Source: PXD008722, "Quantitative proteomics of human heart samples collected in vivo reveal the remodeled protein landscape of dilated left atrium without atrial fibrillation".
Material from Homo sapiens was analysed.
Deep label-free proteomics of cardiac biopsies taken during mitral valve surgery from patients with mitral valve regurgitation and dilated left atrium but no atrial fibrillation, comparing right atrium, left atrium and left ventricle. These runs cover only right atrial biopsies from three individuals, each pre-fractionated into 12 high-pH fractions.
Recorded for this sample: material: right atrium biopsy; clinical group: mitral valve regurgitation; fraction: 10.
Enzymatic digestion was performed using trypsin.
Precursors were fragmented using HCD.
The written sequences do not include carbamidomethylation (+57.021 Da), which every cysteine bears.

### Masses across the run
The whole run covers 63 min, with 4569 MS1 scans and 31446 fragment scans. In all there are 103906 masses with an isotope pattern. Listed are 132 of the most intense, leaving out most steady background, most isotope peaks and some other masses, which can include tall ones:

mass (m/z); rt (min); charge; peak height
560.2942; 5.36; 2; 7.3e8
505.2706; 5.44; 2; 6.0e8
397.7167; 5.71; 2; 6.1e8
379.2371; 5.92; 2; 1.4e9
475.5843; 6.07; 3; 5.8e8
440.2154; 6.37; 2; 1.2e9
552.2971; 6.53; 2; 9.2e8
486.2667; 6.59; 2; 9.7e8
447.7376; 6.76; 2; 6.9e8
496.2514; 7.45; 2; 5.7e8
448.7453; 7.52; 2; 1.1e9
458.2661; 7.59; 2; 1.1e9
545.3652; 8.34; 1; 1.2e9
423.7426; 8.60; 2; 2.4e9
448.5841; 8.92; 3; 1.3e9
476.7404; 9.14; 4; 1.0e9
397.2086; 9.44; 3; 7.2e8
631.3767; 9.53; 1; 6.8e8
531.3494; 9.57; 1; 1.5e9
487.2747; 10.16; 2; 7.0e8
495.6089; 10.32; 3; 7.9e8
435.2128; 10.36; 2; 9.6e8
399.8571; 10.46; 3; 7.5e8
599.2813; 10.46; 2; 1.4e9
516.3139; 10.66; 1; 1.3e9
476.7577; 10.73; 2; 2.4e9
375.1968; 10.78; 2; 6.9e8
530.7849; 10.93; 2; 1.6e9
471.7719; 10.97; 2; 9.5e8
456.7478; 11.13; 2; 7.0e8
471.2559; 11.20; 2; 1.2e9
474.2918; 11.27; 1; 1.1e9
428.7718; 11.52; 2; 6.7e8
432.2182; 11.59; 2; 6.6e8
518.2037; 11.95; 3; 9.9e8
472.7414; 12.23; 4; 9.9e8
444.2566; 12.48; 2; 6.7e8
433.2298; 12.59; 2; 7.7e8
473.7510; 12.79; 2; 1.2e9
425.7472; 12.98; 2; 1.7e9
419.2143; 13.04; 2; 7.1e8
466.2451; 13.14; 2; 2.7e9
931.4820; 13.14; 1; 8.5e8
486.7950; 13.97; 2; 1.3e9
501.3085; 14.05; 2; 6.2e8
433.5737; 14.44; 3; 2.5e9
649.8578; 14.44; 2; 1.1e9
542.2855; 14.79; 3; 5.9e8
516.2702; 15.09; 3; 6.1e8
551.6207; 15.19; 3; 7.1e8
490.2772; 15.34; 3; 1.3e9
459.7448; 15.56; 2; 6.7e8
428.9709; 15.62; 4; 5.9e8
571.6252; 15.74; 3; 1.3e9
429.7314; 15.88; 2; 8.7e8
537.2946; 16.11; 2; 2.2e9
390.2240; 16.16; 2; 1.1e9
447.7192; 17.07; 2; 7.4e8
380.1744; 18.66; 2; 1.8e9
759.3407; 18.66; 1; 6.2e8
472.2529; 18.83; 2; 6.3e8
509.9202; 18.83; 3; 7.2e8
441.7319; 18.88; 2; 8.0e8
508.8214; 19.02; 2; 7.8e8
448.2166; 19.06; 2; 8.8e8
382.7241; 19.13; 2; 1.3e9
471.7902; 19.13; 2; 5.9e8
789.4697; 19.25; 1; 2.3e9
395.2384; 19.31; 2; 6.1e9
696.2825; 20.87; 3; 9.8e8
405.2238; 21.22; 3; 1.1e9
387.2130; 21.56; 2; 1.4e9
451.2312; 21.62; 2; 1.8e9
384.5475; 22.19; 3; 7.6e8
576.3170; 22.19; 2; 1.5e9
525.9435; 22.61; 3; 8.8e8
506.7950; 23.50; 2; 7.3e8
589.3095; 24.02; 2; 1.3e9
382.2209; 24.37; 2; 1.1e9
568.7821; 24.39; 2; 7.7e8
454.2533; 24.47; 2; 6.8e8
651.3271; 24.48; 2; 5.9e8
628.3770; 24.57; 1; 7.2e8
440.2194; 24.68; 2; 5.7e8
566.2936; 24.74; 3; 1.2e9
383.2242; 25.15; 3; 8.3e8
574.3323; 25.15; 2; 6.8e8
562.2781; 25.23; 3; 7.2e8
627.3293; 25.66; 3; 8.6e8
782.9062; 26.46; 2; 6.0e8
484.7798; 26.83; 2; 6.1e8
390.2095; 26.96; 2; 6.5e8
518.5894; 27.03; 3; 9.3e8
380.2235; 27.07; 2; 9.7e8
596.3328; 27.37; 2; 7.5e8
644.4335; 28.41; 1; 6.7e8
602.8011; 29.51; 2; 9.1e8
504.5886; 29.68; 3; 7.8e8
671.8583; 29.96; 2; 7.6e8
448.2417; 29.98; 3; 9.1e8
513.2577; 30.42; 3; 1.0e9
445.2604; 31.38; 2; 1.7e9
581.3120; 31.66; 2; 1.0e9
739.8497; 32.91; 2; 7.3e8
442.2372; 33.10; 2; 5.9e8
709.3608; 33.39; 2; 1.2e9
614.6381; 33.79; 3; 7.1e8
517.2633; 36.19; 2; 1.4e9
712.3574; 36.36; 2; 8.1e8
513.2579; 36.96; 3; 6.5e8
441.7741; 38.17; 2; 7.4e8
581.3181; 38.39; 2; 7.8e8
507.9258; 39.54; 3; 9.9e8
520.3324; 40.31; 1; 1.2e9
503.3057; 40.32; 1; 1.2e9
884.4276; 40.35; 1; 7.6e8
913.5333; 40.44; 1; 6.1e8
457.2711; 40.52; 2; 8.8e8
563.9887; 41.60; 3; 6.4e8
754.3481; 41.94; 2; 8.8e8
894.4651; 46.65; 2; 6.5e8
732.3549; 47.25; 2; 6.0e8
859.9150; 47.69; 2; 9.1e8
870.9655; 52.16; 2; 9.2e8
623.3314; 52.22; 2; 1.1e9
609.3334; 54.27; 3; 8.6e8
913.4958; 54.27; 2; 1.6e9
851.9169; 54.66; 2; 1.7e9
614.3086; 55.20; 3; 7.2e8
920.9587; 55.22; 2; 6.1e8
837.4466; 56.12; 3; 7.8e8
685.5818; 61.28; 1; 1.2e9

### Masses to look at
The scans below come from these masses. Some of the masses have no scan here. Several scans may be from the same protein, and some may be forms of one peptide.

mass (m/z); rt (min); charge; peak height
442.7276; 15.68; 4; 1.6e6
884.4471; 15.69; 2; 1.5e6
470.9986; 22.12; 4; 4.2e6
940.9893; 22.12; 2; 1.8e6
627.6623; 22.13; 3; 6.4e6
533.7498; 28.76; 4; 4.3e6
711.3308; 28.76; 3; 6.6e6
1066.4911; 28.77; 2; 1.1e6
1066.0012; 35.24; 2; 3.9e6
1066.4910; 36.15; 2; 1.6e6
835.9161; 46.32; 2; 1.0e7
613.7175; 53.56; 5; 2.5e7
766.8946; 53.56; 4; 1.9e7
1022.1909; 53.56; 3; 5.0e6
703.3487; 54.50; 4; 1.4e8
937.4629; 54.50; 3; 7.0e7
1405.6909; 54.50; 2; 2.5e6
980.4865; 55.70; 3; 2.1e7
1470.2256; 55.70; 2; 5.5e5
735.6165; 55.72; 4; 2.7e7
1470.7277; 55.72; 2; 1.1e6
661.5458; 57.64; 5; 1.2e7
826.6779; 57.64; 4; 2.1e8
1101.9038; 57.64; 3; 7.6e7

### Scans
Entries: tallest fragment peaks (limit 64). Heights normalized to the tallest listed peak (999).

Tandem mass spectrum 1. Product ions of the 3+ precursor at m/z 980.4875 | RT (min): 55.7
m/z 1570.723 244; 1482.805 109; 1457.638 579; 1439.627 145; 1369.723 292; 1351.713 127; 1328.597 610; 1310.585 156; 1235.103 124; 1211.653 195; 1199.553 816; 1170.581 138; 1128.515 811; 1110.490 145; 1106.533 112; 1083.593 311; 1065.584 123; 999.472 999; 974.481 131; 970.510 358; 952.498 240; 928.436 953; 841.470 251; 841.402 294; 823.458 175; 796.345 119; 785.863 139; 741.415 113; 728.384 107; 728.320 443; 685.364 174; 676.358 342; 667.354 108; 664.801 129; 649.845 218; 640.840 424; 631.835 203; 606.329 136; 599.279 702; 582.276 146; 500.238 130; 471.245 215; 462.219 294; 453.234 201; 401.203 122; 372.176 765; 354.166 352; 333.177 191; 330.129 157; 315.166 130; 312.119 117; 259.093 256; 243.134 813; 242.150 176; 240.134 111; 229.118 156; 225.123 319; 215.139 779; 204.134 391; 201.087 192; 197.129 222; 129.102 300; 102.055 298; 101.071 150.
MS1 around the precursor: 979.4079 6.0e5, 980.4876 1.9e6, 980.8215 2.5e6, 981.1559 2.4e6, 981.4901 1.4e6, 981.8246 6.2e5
Best hit: Q(deam)LEVEKLELQSALEEAEASLEHEEGK, 0.99
From: Myosin-6 (MYH6, P13533)
Peaks accounted for: 204.134: y2, 333.177: y3, 462.219: y4, 599.279: y5, 728.320: y6, 841.402: y7, 928.436: y8, 999.472: y9, 500.238: y9(2+), 1128.515: y10, 1199.553: y11, 1328.597: y12, 664.801: y12(2+), 1457.638: y13, 1570.723: y14, 785.863: y14(2+), 1106.533: y20(2+), 1170.581: y21(2+), 1235.103: y22(2+), 243.134: b2, 372.176: b3, 471.245: b4, 728.384: b6, 841.470: b7, 970.510: b8, 1083.593: b9, 1211.653: b10, 606.329: b10(2+), 649.845: b11(2+), 1369.723: b12, 685.364: b12(2+), 1482.805: b13, 129.102: y1-H2O, 315.166: y3-H2O, 1310.585: y12-H2O, 1439.627: y13-H2O, 225.123: b2-H2O, 354.166: b3-H2O, 453.234: b4-H2O, 582.276: b5-H2O, 823.458: b7-H2O, 952.498: b8-H2O, 1065.584: b9-H2O, 640.840: b11-H2O(2+), 1351.713: b12-H2O, 676.358: b12-H2O(2+), 102.055: a1, 215.139: a2, 974.481: precursor-H2O(3+), 201.087: int. EA, 229.118: int. EV, 242.150: int. LQ, 259.093: int. EE, 312.119: int. EEA-H2O, 330.129: int. EEA, 401.203: int. SALE, 101.071: imm. Q

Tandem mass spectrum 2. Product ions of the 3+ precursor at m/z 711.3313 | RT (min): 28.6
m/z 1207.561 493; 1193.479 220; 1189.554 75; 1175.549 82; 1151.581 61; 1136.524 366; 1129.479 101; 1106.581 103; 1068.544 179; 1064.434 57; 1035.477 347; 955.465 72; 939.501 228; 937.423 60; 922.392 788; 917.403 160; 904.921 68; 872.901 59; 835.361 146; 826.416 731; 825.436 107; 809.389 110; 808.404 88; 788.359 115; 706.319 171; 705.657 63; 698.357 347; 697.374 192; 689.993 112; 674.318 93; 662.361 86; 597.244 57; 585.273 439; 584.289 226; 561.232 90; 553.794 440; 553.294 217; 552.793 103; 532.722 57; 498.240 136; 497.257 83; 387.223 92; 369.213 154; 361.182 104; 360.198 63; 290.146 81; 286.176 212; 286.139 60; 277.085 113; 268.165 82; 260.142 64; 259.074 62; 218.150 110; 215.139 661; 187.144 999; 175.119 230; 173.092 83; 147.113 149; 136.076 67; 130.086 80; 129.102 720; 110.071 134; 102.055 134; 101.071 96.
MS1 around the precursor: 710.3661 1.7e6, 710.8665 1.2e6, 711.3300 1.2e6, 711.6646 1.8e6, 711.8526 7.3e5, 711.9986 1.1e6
Best hit: KMEGDLNEM(ox)EIQLSHAN(deam)R, 0.98
From: Myosin-6 (MYH6, P13533) (or a close relative)
Peaks accounted for: 175.119: y1, 290.146: y2, 361.182: y3, 498.240: y4, 585.273: y5, 698.357: y6, 826.416: y7, 939.501: y8, 1068.544: y9, 260.142: b2, 561.232: b5, 674.318: b6, 788.359: b7, 917.403: b8, 1064.434: b9, 532.722: b9(2+), 1193.479: b10, 597.244: b10(2+), 808.404: y7-H2O, 809.389: y7-NH3, 1151.581: y10-CH4SO, 1129.479: b10-CH4SO, 689.993: precursor-CH4SO(3+), 705.657: precursor-NH3(3+), 286.139: int. GDL, 101.071: imm. Q, 102.055: imm. E, 110.071: imm. H

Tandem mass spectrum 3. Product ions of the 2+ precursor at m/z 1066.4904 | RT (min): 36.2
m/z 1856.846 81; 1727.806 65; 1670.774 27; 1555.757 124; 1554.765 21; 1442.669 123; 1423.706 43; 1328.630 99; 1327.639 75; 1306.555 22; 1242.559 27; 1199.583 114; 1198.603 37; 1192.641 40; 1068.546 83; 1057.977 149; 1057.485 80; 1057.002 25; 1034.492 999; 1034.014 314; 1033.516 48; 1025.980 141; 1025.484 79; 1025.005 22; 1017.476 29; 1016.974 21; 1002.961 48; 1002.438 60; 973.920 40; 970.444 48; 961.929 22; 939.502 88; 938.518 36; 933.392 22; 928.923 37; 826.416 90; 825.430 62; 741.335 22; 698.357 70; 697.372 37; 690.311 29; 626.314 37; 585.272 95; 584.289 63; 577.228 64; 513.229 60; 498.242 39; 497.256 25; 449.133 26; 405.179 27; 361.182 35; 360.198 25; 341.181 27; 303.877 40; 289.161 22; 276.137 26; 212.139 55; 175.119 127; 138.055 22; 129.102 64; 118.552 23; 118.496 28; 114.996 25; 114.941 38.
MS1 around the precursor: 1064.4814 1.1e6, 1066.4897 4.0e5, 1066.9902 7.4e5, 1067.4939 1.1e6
Same neutral mass as scan 2, at another charge, but 8 min later. A modification may sit on another residue here, which would move the fragments between the two sites. Recurring here: that scan's y1, y7, y8 and y9.
Best hit: KM(ox)EGDLNEMEIQ(deam)LSHANR, 0.60; KM(ox)EGDLNEMEIQLSHAN(deam)R, 0.30
These differ only in where the modification sits.
From: Myosin-6 (MYH6, P13533) (or a close relative)
Peaks accounted for (top candidate): 175.119: y1, 289.161: y2, 360.198: y3, 497.256: y4, 584.289: y5, 697.372: y6, 826.416: y7, 939.502: y8, 1068.546: y9, 1199.583: y10, 1328.630: y11, 1442.669: y12, 1555.757: y13, 1670.774: y14, 1727.806: y15, 1856.846: y16, 928.923: y16(2+), 1002.438: y17(2+), 276.137: b2, 405.179: b3, 577.228: b5, 690.311: b6, 933.392: b8, 1306.555: b11, 970.444: y17-CH4SO(2+), 212.139: b2-CH4SO, 341.181: b3-CH4SO, 513.229: b5-CH4SO, 626.314: b6-CH4SO, 1242.559: b11-CH4SO, 1034.492: precursor-CH4SO(2+), 1057.485: precursor-H2O(2+), 1057.977: precursor-NH3(2+), 449.133: int. M(ox)EGD

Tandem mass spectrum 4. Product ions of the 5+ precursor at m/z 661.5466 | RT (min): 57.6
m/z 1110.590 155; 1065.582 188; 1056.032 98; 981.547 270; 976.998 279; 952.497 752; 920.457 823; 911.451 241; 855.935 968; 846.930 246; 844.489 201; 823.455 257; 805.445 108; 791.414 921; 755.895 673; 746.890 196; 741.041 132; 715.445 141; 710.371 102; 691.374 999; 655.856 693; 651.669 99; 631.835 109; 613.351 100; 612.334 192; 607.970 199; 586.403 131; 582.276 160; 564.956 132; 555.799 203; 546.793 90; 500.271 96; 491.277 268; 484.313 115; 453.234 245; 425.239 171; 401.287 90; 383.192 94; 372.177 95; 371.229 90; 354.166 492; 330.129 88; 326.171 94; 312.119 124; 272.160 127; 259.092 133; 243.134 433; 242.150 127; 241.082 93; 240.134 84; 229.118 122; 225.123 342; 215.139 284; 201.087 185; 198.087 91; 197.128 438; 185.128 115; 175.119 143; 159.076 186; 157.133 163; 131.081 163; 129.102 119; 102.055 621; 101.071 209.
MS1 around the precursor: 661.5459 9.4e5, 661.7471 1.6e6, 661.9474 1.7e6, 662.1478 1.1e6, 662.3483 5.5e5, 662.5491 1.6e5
Best hit: (pyro)-QLEVEKLELQSALEEAEASLEHEEGKILR, 0.99
From: Myosin-6 (MYH6, P13533)
Peaks accounted for: 175.119: y1, 401.287: y3, 586.403: y5, 715.445: y6, 844.489: y7, 981.547: y8, 491.277: y8(2+), 1110.590: y9, 555.799: y9(2+), 612.334: y10(2+), 655.856: y11(2+), 691.374: y12(2+), 755.895: y13(2+), 791.414: y14(2+), 855.935: y15(2+), 920.457: y16(2+), 976.998: y17(2+), 651.669: y17(3+), 1056.032: y19(2+), 225.123: b2, 354.166: b3, 453.234: b4, 582.276: b5, 710.371: b6, 823.455: b7, 952.497: b8, 1065.582: b9, 546.793: y9-H2O(2+), 746.890: y13-H2O(2+), 846.930: y15-H2O(2+), 911.451: y16-H2O(2+), 805.445: b7-H2O, 631.835: b11-H2O(2+), 197.128: a2, 326.171: a3, 425.239: a4, 131.081: int. SA-CO, 157.133: int. AL-CO, 159.076: int. SA, 185.128: int. AL, 201.087: int. EA, 215.139: int. LE-CO, 229.118: int. EV, 241.082: int. EE-H2O, 242.150: int. LQ, 243.134: int. LE, 259.092: int. EE, 272.160: int. SAL, 312.119: int. EEA-H2O, 330.129: int. EEA, 371.229: int. EKL, 372.177: int. LEE, 484.313: int. KLEL, 500.271: int. EKLE, 101.071: imm. Q, 102.055: imm. E

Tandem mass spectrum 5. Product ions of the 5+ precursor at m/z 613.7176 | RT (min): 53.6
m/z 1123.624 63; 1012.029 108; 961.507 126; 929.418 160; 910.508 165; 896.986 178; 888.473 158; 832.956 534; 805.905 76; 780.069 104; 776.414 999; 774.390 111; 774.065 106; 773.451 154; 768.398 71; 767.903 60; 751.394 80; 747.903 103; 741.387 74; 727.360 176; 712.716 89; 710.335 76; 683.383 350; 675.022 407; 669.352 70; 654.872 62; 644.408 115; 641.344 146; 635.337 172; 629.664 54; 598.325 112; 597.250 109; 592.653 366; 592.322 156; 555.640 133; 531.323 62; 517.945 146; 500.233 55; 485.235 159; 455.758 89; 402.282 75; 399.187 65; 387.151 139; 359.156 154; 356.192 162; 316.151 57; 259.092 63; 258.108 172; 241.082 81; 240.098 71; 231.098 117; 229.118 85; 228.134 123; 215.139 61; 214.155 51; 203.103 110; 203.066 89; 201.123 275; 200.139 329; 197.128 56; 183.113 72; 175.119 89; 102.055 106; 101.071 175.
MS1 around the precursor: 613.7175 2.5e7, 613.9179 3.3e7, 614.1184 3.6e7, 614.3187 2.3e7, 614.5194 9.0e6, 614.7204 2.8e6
Best hit: NLQEEISDLTEQLGEGGKNVHELEKVR, 0.99
From: Myosin-6 (MYH6, P13533)
Peaks accounted for: 175.119: y1, 402.282: y3, 531.323: y4, 644.408: y5, 773.451: y6, 910.508: y7, 455.758: y7(2+), 1123.624: y9, 654.872: y11(2+), 683.383: y12(2+), 747.903: y13(2+), 776.414: y14(2+), 517.945: y14(3+), 832.956: y15(2+), 555.640: y15(3+), 896.986: y16(2+), 598.325: y16(3+), 961.507: y17(2+), 641.344: y17(3+), 1012.029: y18(2+), 675.022: y18(3+), 712.716: y19(3+), 780.069: y21(3+), 228.134: b2, 356.192: b3, 485.235: b4, 727.360: b6, 929.418: b8, 767.903: y14-NH3(2+), 888.473: y16-NH3(2+), 597.250: b5-NH3, 710.335: b6-NH3, 200.139: a2, 183.113: int. IS-H2O, 197.128: int. LT-H2O, 201.123: int. IS, 203.066: int. SD, 203.103: int. TE-CO, 215.139: int. LT, 229.118: int. DL, 231.098: int. TE, 240.098: int. QE-H2O, 241.082: int. EE-H2O, 258.108: int. QE, 259.092: int. EE, 316.151: int. ISD, 359.156: int. TEQ, 387.151: int. QEE, 500.233: int. LQEE, 101.071: imm. Q, 102.055: imm. E, 768.398: y14-NH3(2+)+i

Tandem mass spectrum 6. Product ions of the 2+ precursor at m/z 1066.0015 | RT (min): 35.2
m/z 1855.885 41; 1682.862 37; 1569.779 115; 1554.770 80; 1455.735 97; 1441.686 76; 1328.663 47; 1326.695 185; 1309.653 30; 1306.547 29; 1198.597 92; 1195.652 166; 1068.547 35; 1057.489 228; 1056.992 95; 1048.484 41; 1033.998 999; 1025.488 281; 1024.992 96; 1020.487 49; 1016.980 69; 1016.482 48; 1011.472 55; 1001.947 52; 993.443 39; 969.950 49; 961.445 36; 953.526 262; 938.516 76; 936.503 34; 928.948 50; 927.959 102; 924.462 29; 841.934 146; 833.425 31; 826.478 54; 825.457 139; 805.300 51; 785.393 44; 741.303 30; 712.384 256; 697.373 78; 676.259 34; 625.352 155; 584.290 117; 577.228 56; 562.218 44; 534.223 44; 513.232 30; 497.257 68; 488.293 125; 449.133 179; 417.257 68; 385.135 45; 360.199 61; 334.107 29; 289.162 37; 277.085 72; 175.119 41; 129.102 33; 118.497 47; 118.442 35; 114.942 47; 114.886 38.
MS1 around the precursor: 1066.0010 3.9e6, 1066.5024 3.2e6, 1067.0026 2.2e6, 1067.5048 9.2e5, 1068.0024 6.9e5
Best hit: not identified

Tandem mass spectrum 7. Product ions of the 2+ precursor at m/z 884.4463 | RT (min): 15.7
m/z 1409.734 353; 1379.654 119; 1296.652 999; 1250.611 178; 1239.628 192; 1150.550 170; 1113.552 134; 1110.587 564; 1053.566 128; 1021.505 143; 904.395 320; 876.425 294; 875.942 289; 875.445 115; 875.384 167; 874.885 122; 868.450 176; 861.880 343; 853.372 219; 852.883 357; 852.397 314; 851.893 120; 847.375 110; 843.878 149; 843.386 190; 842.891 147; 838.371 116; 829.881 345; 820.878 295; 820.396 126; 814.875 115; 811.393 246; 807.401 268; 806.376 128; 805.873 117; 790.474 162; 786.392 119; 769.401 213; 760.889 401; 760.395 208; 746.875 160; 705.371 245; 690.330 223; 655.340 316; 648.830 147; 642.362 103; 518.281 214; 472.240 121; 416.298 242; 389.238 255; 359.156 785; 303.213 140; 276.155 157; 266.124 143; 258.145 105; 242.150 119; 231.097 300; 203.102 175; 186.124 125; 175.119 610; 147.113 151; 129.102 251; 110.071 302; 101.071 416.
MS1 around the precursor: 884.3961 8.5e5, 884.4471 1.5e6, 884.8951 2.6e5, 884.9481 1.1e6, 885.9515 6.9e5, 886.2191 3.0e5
Best hit: TEQLGEGGKNVHELEK, 0.99
From: Myosin-6 (MYH6, P13533)
Peaks accounted for: 147.113: y1, 276.155: y2, 389.238: y3, 518.281: y4, 655.340: y5, 868.450: y7, 1053.566: y9, 1110.587: y10, 1239.628: y11, 1296.652: y12, 648.830: y12(2+), 1409.734: y13, 705.371: y13(2+), 769.401: y14(2+), 231.097: b2, 359.156: b3, 472.240: b4, 1113.552: b11, 1250.611: b12, 1379.654: b13, 690.330: b13(2+), 746.875: b14(2+), 811.393: b15(2+), 129.102: y1-H2O, 258.145: y2-H2O, 760.395: y14-H2O(2+), 760.889: y14-NH3(2+), 203.102: a2, 875.445: precursor-H2O(2+), 186.124: int. GK, 242.150: int. QL, 101.071: imm. Q, 110.071: imm. H

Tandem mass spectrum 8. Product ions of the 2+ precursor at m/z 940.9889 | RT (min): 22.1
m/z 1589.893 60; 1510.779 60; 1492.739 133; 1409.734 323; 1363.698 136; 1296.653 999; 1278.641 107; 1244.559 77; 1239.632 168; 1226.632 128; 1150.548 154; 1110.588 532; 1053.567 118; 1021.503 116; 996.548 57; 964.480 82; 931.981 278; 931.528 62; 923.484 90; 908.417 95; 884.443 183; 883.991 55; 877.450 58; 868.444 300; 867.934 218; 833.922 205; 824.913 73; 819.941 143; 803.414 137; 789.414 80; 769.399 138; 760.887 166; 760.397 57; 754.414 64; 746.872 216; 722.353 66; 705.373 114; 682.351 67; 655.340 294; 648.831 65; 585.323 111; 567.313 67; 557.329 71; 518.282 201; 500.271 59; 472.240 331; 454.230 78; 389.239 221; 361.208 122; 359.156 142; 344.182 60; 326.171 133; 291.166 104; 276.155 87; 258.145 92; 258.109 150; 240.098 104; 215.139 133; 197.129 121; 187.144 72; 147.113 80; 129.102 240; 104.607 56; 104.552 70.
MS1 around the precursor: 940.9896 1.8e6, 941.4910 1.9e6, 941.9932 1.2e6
Against scan 7, the neutral mass is about 113.09 Da heavier. The peaks in common include scan 7's y9, y10, y11, y12, y12(2+), y13, y13(2+) and y14(2+). Moved by the same mass: that scan's b2 to 344.182 (b3 here), b3 to 472.240 (b4 here), b4 to 585.323 (b5 here), b11 to 1226.632 (b12 here), b12 to 1363.698 (b13 here).
Best hit: LTEQLGEGGKNVHELEK, 0.99
From: Myosin-6 (MYH6, P13533)
Peaks accounted for: 147.113: y1, 276.155: y2, 389.239: y3, 518.282: y4, 655.340: y5, 754.414: y6, 868.444: y7, 996.548: y8, 1053.567: y9, 1110.588: y10, 1239.632: y11, 1296.653: y12, 648.831: y12(2+), 1409.734: y13, 705.373: y13(2+), 769.399: y14(2+), 833.922: y15(2+), 884.443: y16(2+), 215.139: b2, 344.182: b3, 472.240: b4, 585.323: b5, 1226.632: b12, 1363.698: b13, 682.351: b13(2+), 1492.739: b14, 746.872: b14(2+), 803.414: b15(2+), 867.934: b16(2+), 129.102: y1-H2O, 258.145: y2-H2O, 500.271: y4-H2O, 1278.641: y12-H2O, 760.397: y14-H2O(2+), 760.887: y14-NH3(2+), 824.913: y15-H2O(2+), 197.129: b2-H2O, 326.171: b3-H2O, 454.230: b4-H2O, 567.313: b5-H2O, 187.144: a2, 557.329: a5, 931.981: precursor-H2O(2+), 240.098: int. EQ-H2O, 258.109: int. EQ, 359.156: int. TEQ

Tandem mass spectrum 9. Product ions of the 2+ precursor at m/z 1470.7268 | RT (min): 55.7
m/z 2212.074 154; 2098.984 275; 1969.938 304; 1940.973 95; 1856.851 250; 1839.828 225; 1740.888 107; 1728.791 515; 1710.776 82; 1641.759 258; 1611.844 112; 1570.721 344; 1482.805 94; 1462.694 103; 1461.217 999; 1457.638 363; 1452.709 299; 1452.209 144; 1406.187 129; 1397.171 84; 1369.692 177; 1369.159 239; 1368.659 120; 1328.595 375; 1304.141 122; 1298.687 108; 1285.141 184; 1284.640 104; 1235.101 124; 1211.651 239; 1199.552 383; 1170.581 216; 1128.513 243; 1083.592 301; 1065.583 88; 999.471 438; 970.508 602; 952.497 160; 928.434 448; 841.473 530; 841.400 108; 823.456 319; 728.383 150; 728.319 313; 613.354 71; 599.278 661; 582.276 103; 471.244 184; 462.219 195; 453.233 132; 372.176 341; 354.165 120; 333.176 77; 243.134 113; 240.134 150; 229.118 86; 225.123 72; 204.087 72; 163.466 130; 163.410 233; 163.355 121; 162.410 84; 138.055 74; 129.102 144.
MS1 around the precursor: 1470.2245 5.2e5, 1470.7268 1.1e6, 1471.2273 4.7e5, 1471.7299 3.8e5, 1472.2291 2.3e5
Best hit: Q(deam)LEVEKLELQSALEEAEASLEHEEGK selected as M+1, 0.90
From: Myosin-6 (MYH6, P13533)
Peaks accounted for: 333.176: y3, 462.219: y4, 599.278: y5, 728.319: y6, 841.400: y7, 928.434: y8, 999.471: y9, 1128.513: y10, 1199.552: y11, 1328.595: y12, 1457.638: y13, 1570.721: y14, 1641.759: y15, 1728.791: y16, 1856.851: y17, 1969.938: y18, 2098.984: y19, 2212.074: y20, 1170.581: y21(2+), 1235.101: y22(2+), 1284.640: y23(2+), 243.134: b2, 372.176: b3, 471.244: b4, 728.383: b6, 841.473: b7, 970.508: b8, 1083.592: b9, 1211.651: b10, 1298.687: b11, 1482.805: b13, 1611.844: b14, 1740.888: b15, 1940.973: b17, 1304.141: b23(2+), 1368.659: b24(2+), 1397.171: b25(2+), 129.102: y1-H2O, 1710.776: y16-H2O, 1839.828: y17-NH3, 225.123: b2-H2O, 354.165: b3-H2O, 453.233: b4-H2O, 582.276: b5-H2O, 823.456: b7-H2O, 952.497: b8-H2O, 1065.583: b9-H2O, 1461.217: precursor-H2O(2+), 229.118: int. EV, 1285.141: y23(2+)+i, 1369.159: b24(2+)+i

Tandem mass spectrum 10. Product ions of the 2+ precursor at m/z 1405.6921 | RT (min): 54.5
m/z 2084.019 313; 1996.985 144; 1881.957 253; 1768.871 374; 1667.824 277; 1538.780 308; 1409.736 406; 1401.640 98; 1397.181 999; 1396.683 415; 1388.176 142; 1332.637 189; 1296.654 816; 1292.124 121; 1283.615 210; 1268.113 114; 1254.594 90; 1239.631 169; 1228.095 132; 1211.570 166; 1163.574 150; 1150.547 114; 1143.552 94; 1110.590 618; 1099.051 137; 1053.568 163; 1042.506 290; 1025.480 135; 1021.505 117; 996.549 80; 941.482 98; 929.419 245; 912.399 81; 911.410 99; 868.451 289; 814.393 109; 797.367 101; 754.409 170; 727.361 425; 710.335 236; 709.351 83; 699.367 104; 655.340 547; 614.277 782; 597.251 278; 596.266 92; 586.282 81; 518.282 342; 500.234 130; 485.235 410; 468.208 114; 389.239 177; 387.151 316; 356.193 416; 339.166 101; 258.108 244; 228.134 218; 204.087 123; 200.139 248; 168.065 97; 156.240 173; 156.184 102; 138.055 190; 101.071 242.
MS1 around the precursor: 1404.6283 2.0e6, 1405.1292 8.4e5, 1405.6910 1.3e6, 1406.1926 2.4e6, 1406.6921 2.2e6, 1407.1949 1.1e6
Compared with scan 5, this peptide measures about 254.18 Da lighter. The peaks in common include that scan's b2, b3, b4, b6 and b8.
Best hit: NLQEEISDLTEQ(deam)LGEGGKNVHELEK, 0.99
From: Myosin-6 (MYH6, P13533)
Peaks accounted for: 389.239: y3, 518.282: y4, 655.340: y5, 754.409: y6, 868.451: y7, 996.549: y8, 1053.568: y9, 1110.590: y10, 1239.631: y11, 1296.654: y12, 1409.736: y13, 1538.780: y14, 1667.824: y15, 1768.871: y16, 1881.957: y17, 941.482: y17(2+), 1996.985: y18, 2084.019: y19, 1099.051: y20(2+), 1163.574: y21(2+), 1228.095: y22(2+), 1292.124: y23(2+), 228.134: b2, 356.193: b3, 485.235: b4, 614.277: b5, 727.361: b6, 814.393: b7, 929.419: b8, 1042.506: b9, 1143.552: b10, 1401.640: b12, 1211.570: b22(2+), 1268.113: b23(2+), 1332.637: b24(2+), 1283.615: y23-NH3(2+), 339.166: b3-NH3, 468.208: b4-NH3, 596.266: b5-H2O, 597.251: b5-NH3, 709.351: b6-H2O, 710.335: b6-NH3, 797.367: b7-NH3, 911.410: b8-H2O, 912.399: b8-NH3, 1025.480: b9-NH3, 1254.594: b11-H2O, 200.139: a2, 586.282: a5, 699.367: a6, 1396.683: precursor-H2O(2+), 1397.181: precursor-NH3(2+), 258.108: int. QE, 387.151: int. QEE, 500.234: int. LQEE, 101.071: imm. Q

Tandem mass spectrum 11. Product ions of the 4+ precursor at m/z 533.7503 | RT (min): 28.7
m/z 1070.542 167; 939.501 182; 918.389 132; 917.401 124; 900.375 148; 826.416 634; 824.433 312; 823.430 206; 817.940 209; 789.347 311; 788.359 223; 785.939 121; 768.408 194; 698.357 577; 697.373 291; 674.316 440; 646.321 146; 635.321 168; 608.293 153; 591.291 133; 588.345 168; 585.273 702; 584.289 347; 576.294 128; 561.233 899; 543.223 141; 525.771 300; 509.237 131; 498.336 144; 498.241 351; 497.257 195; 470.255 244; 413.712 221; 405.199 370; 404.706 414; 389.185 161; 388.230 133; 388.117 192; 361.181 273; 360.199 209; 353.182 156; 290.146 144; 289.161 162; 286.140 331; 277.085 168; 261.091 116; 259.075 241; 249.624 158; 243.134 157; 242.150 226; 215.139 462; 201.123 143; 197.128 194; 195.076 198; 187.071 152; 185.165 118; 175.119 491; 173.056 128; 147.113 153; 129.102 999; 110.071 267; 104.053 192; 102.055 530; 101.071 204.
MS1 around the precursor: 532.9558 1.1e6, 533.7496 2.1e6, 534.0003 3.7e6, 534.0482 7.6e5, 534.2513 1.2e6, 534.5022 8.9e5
Same neutral mass as scan 2, at another charge and at about the same time. Recurring here: that scan's y1, y2, y3, y4, y5, y6, y7 and y8.
Best hit: KMEGDLNEM(ox)EIQLSHAN(deam)R, 0.95
From: Myosin-6 (MYH6, P13533) (or a close relative)
Peaks accounted for: 175.119: y1, 290.146: y2, 361.181: y3, 498.241: y4, 249.624: y4(2+), 585.273: y5, 698.357: y6, 826.416: y7, 413.712: y7(2+), 939.501: y8, 470.255: y8(2+), 608.293: y10(2+), 389.185: b3, 561.233: b5, 674.316: b6, 788.359: b7, 917.401: b8, 404.706: y7-H2O(2+), 405.199: y7-NH3(2+), 525.771: y9-H2O(2+), 576.294: y10-CH4SO(2+), 543.223: b5-H2O, 900.375: b8-NH3, 646.321: a6, 173.056: int. GD, 187.071: int. EG, 201.123: int. LS, 215.139: int. EI-CO, 242.150: int. IQ, 243.134: int. EI, 259.075: int. EM(ox)-H2O, 261.091: int. ME, 277.085: int. EM(ox), 286.140: int. GDL, 101.071: imm. Q, 102.055: imm. E, 104.053: imm. M, 110.071: imm. H

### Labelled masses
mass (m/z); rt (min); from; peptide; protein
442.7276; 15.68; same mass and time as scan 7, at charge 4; TEQLGEGGKNVHELEK; MYH6
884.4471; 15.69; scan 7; TEQLGEGGKNVHELEK; MYH6
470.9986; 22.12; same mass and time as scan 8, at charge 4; LTEQLGEGGKNVHELEK; MYH6
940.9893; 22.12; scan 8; LTEQLGEGGKNVHELEK; MYH6
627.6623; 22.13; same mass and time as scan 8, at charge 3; LTEQLGEGGKNVHELEK; MYH6
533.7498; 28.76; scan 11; KMEGDLNEM(ox)EIQLSHAN(deam)R; MYH6 (or a close relative)
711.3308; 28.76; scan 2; KMEGDLNEM(ox)EIQLSHAN(deam)R; MYH6 (or a close relative)
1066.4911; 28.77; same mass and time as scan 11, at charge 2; KMEGDLNEM(ox)EIQLSHAN(deam)R; MYH6 (or a close relative)
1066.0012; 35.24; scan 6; no label; -
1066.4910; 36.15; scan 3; KM(ox)EGDLNEMEIQ(deam)LSHANR (site uncertain); MYH6 (or a close relative)
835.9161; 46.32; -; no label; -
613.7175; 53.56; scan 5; NLQEEISDLTEQLGEGGKNVHELEKVR; MYH6
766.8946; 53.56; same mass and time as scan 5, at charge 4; NLQEEISDLTEQLGEGGKNVHELEKVR; MYH6
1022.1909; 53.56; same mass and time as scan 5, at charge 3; NLQEEISDLTEQLGEGGKNVHELEKVR; MYH6
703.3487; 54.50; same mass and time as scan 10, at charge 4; NLQEEISDLTEQ(deam)LGEGGKNVHELEK; MYH6
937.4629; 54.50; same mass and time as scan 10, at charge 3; NLQEEISDLTEQ(deam)LGEGGKNVHELEK; MYH6
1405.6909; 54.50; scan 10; NLQEEISDLTEQ(deam)LGEGGKNVHELEK; MYH6
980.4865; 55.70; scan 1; Q(deam)LEVEKLELQSALEEAEASLEHEEGK; MYH6
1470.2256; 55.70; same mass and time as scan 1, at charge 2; Q(deam)LEVEKLELQSALEEAEASLEHEEGK; MYH6
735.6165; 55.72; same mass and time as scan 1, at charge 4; Q(deam)LEVEKLELQSALEEAEASLEHEEGK; MYH6
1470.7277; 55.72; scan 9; Q(deam)LEVEKLELQSALEEAEASLEHEEGK selected as M+1; MYH6
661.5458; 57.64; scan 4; (pyro)-QLEVEKLELQSALEEAEASLEHEEGKILR; MYH6
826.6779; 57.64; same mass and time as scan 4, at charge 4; (pyro)-QLEVEKLELQSALEEAEASLEHEEGKILR; MYH6
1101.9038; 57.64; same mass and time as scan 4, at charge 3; (pyro)-QLEVEKLELQSALEEAEASLEHEEGKILR; MYH6

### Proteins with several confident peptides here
- Scans 1, 2, 3, 4, 5, 7, 8, 9, 10 and 11: 7 peptides of Myosin-6 (MYH6, P13533). These scans cover residues 1506-1532, 1534-1562 and 1619-1636 of its 1939 residues. 1 of the peptides could also come from a close relative.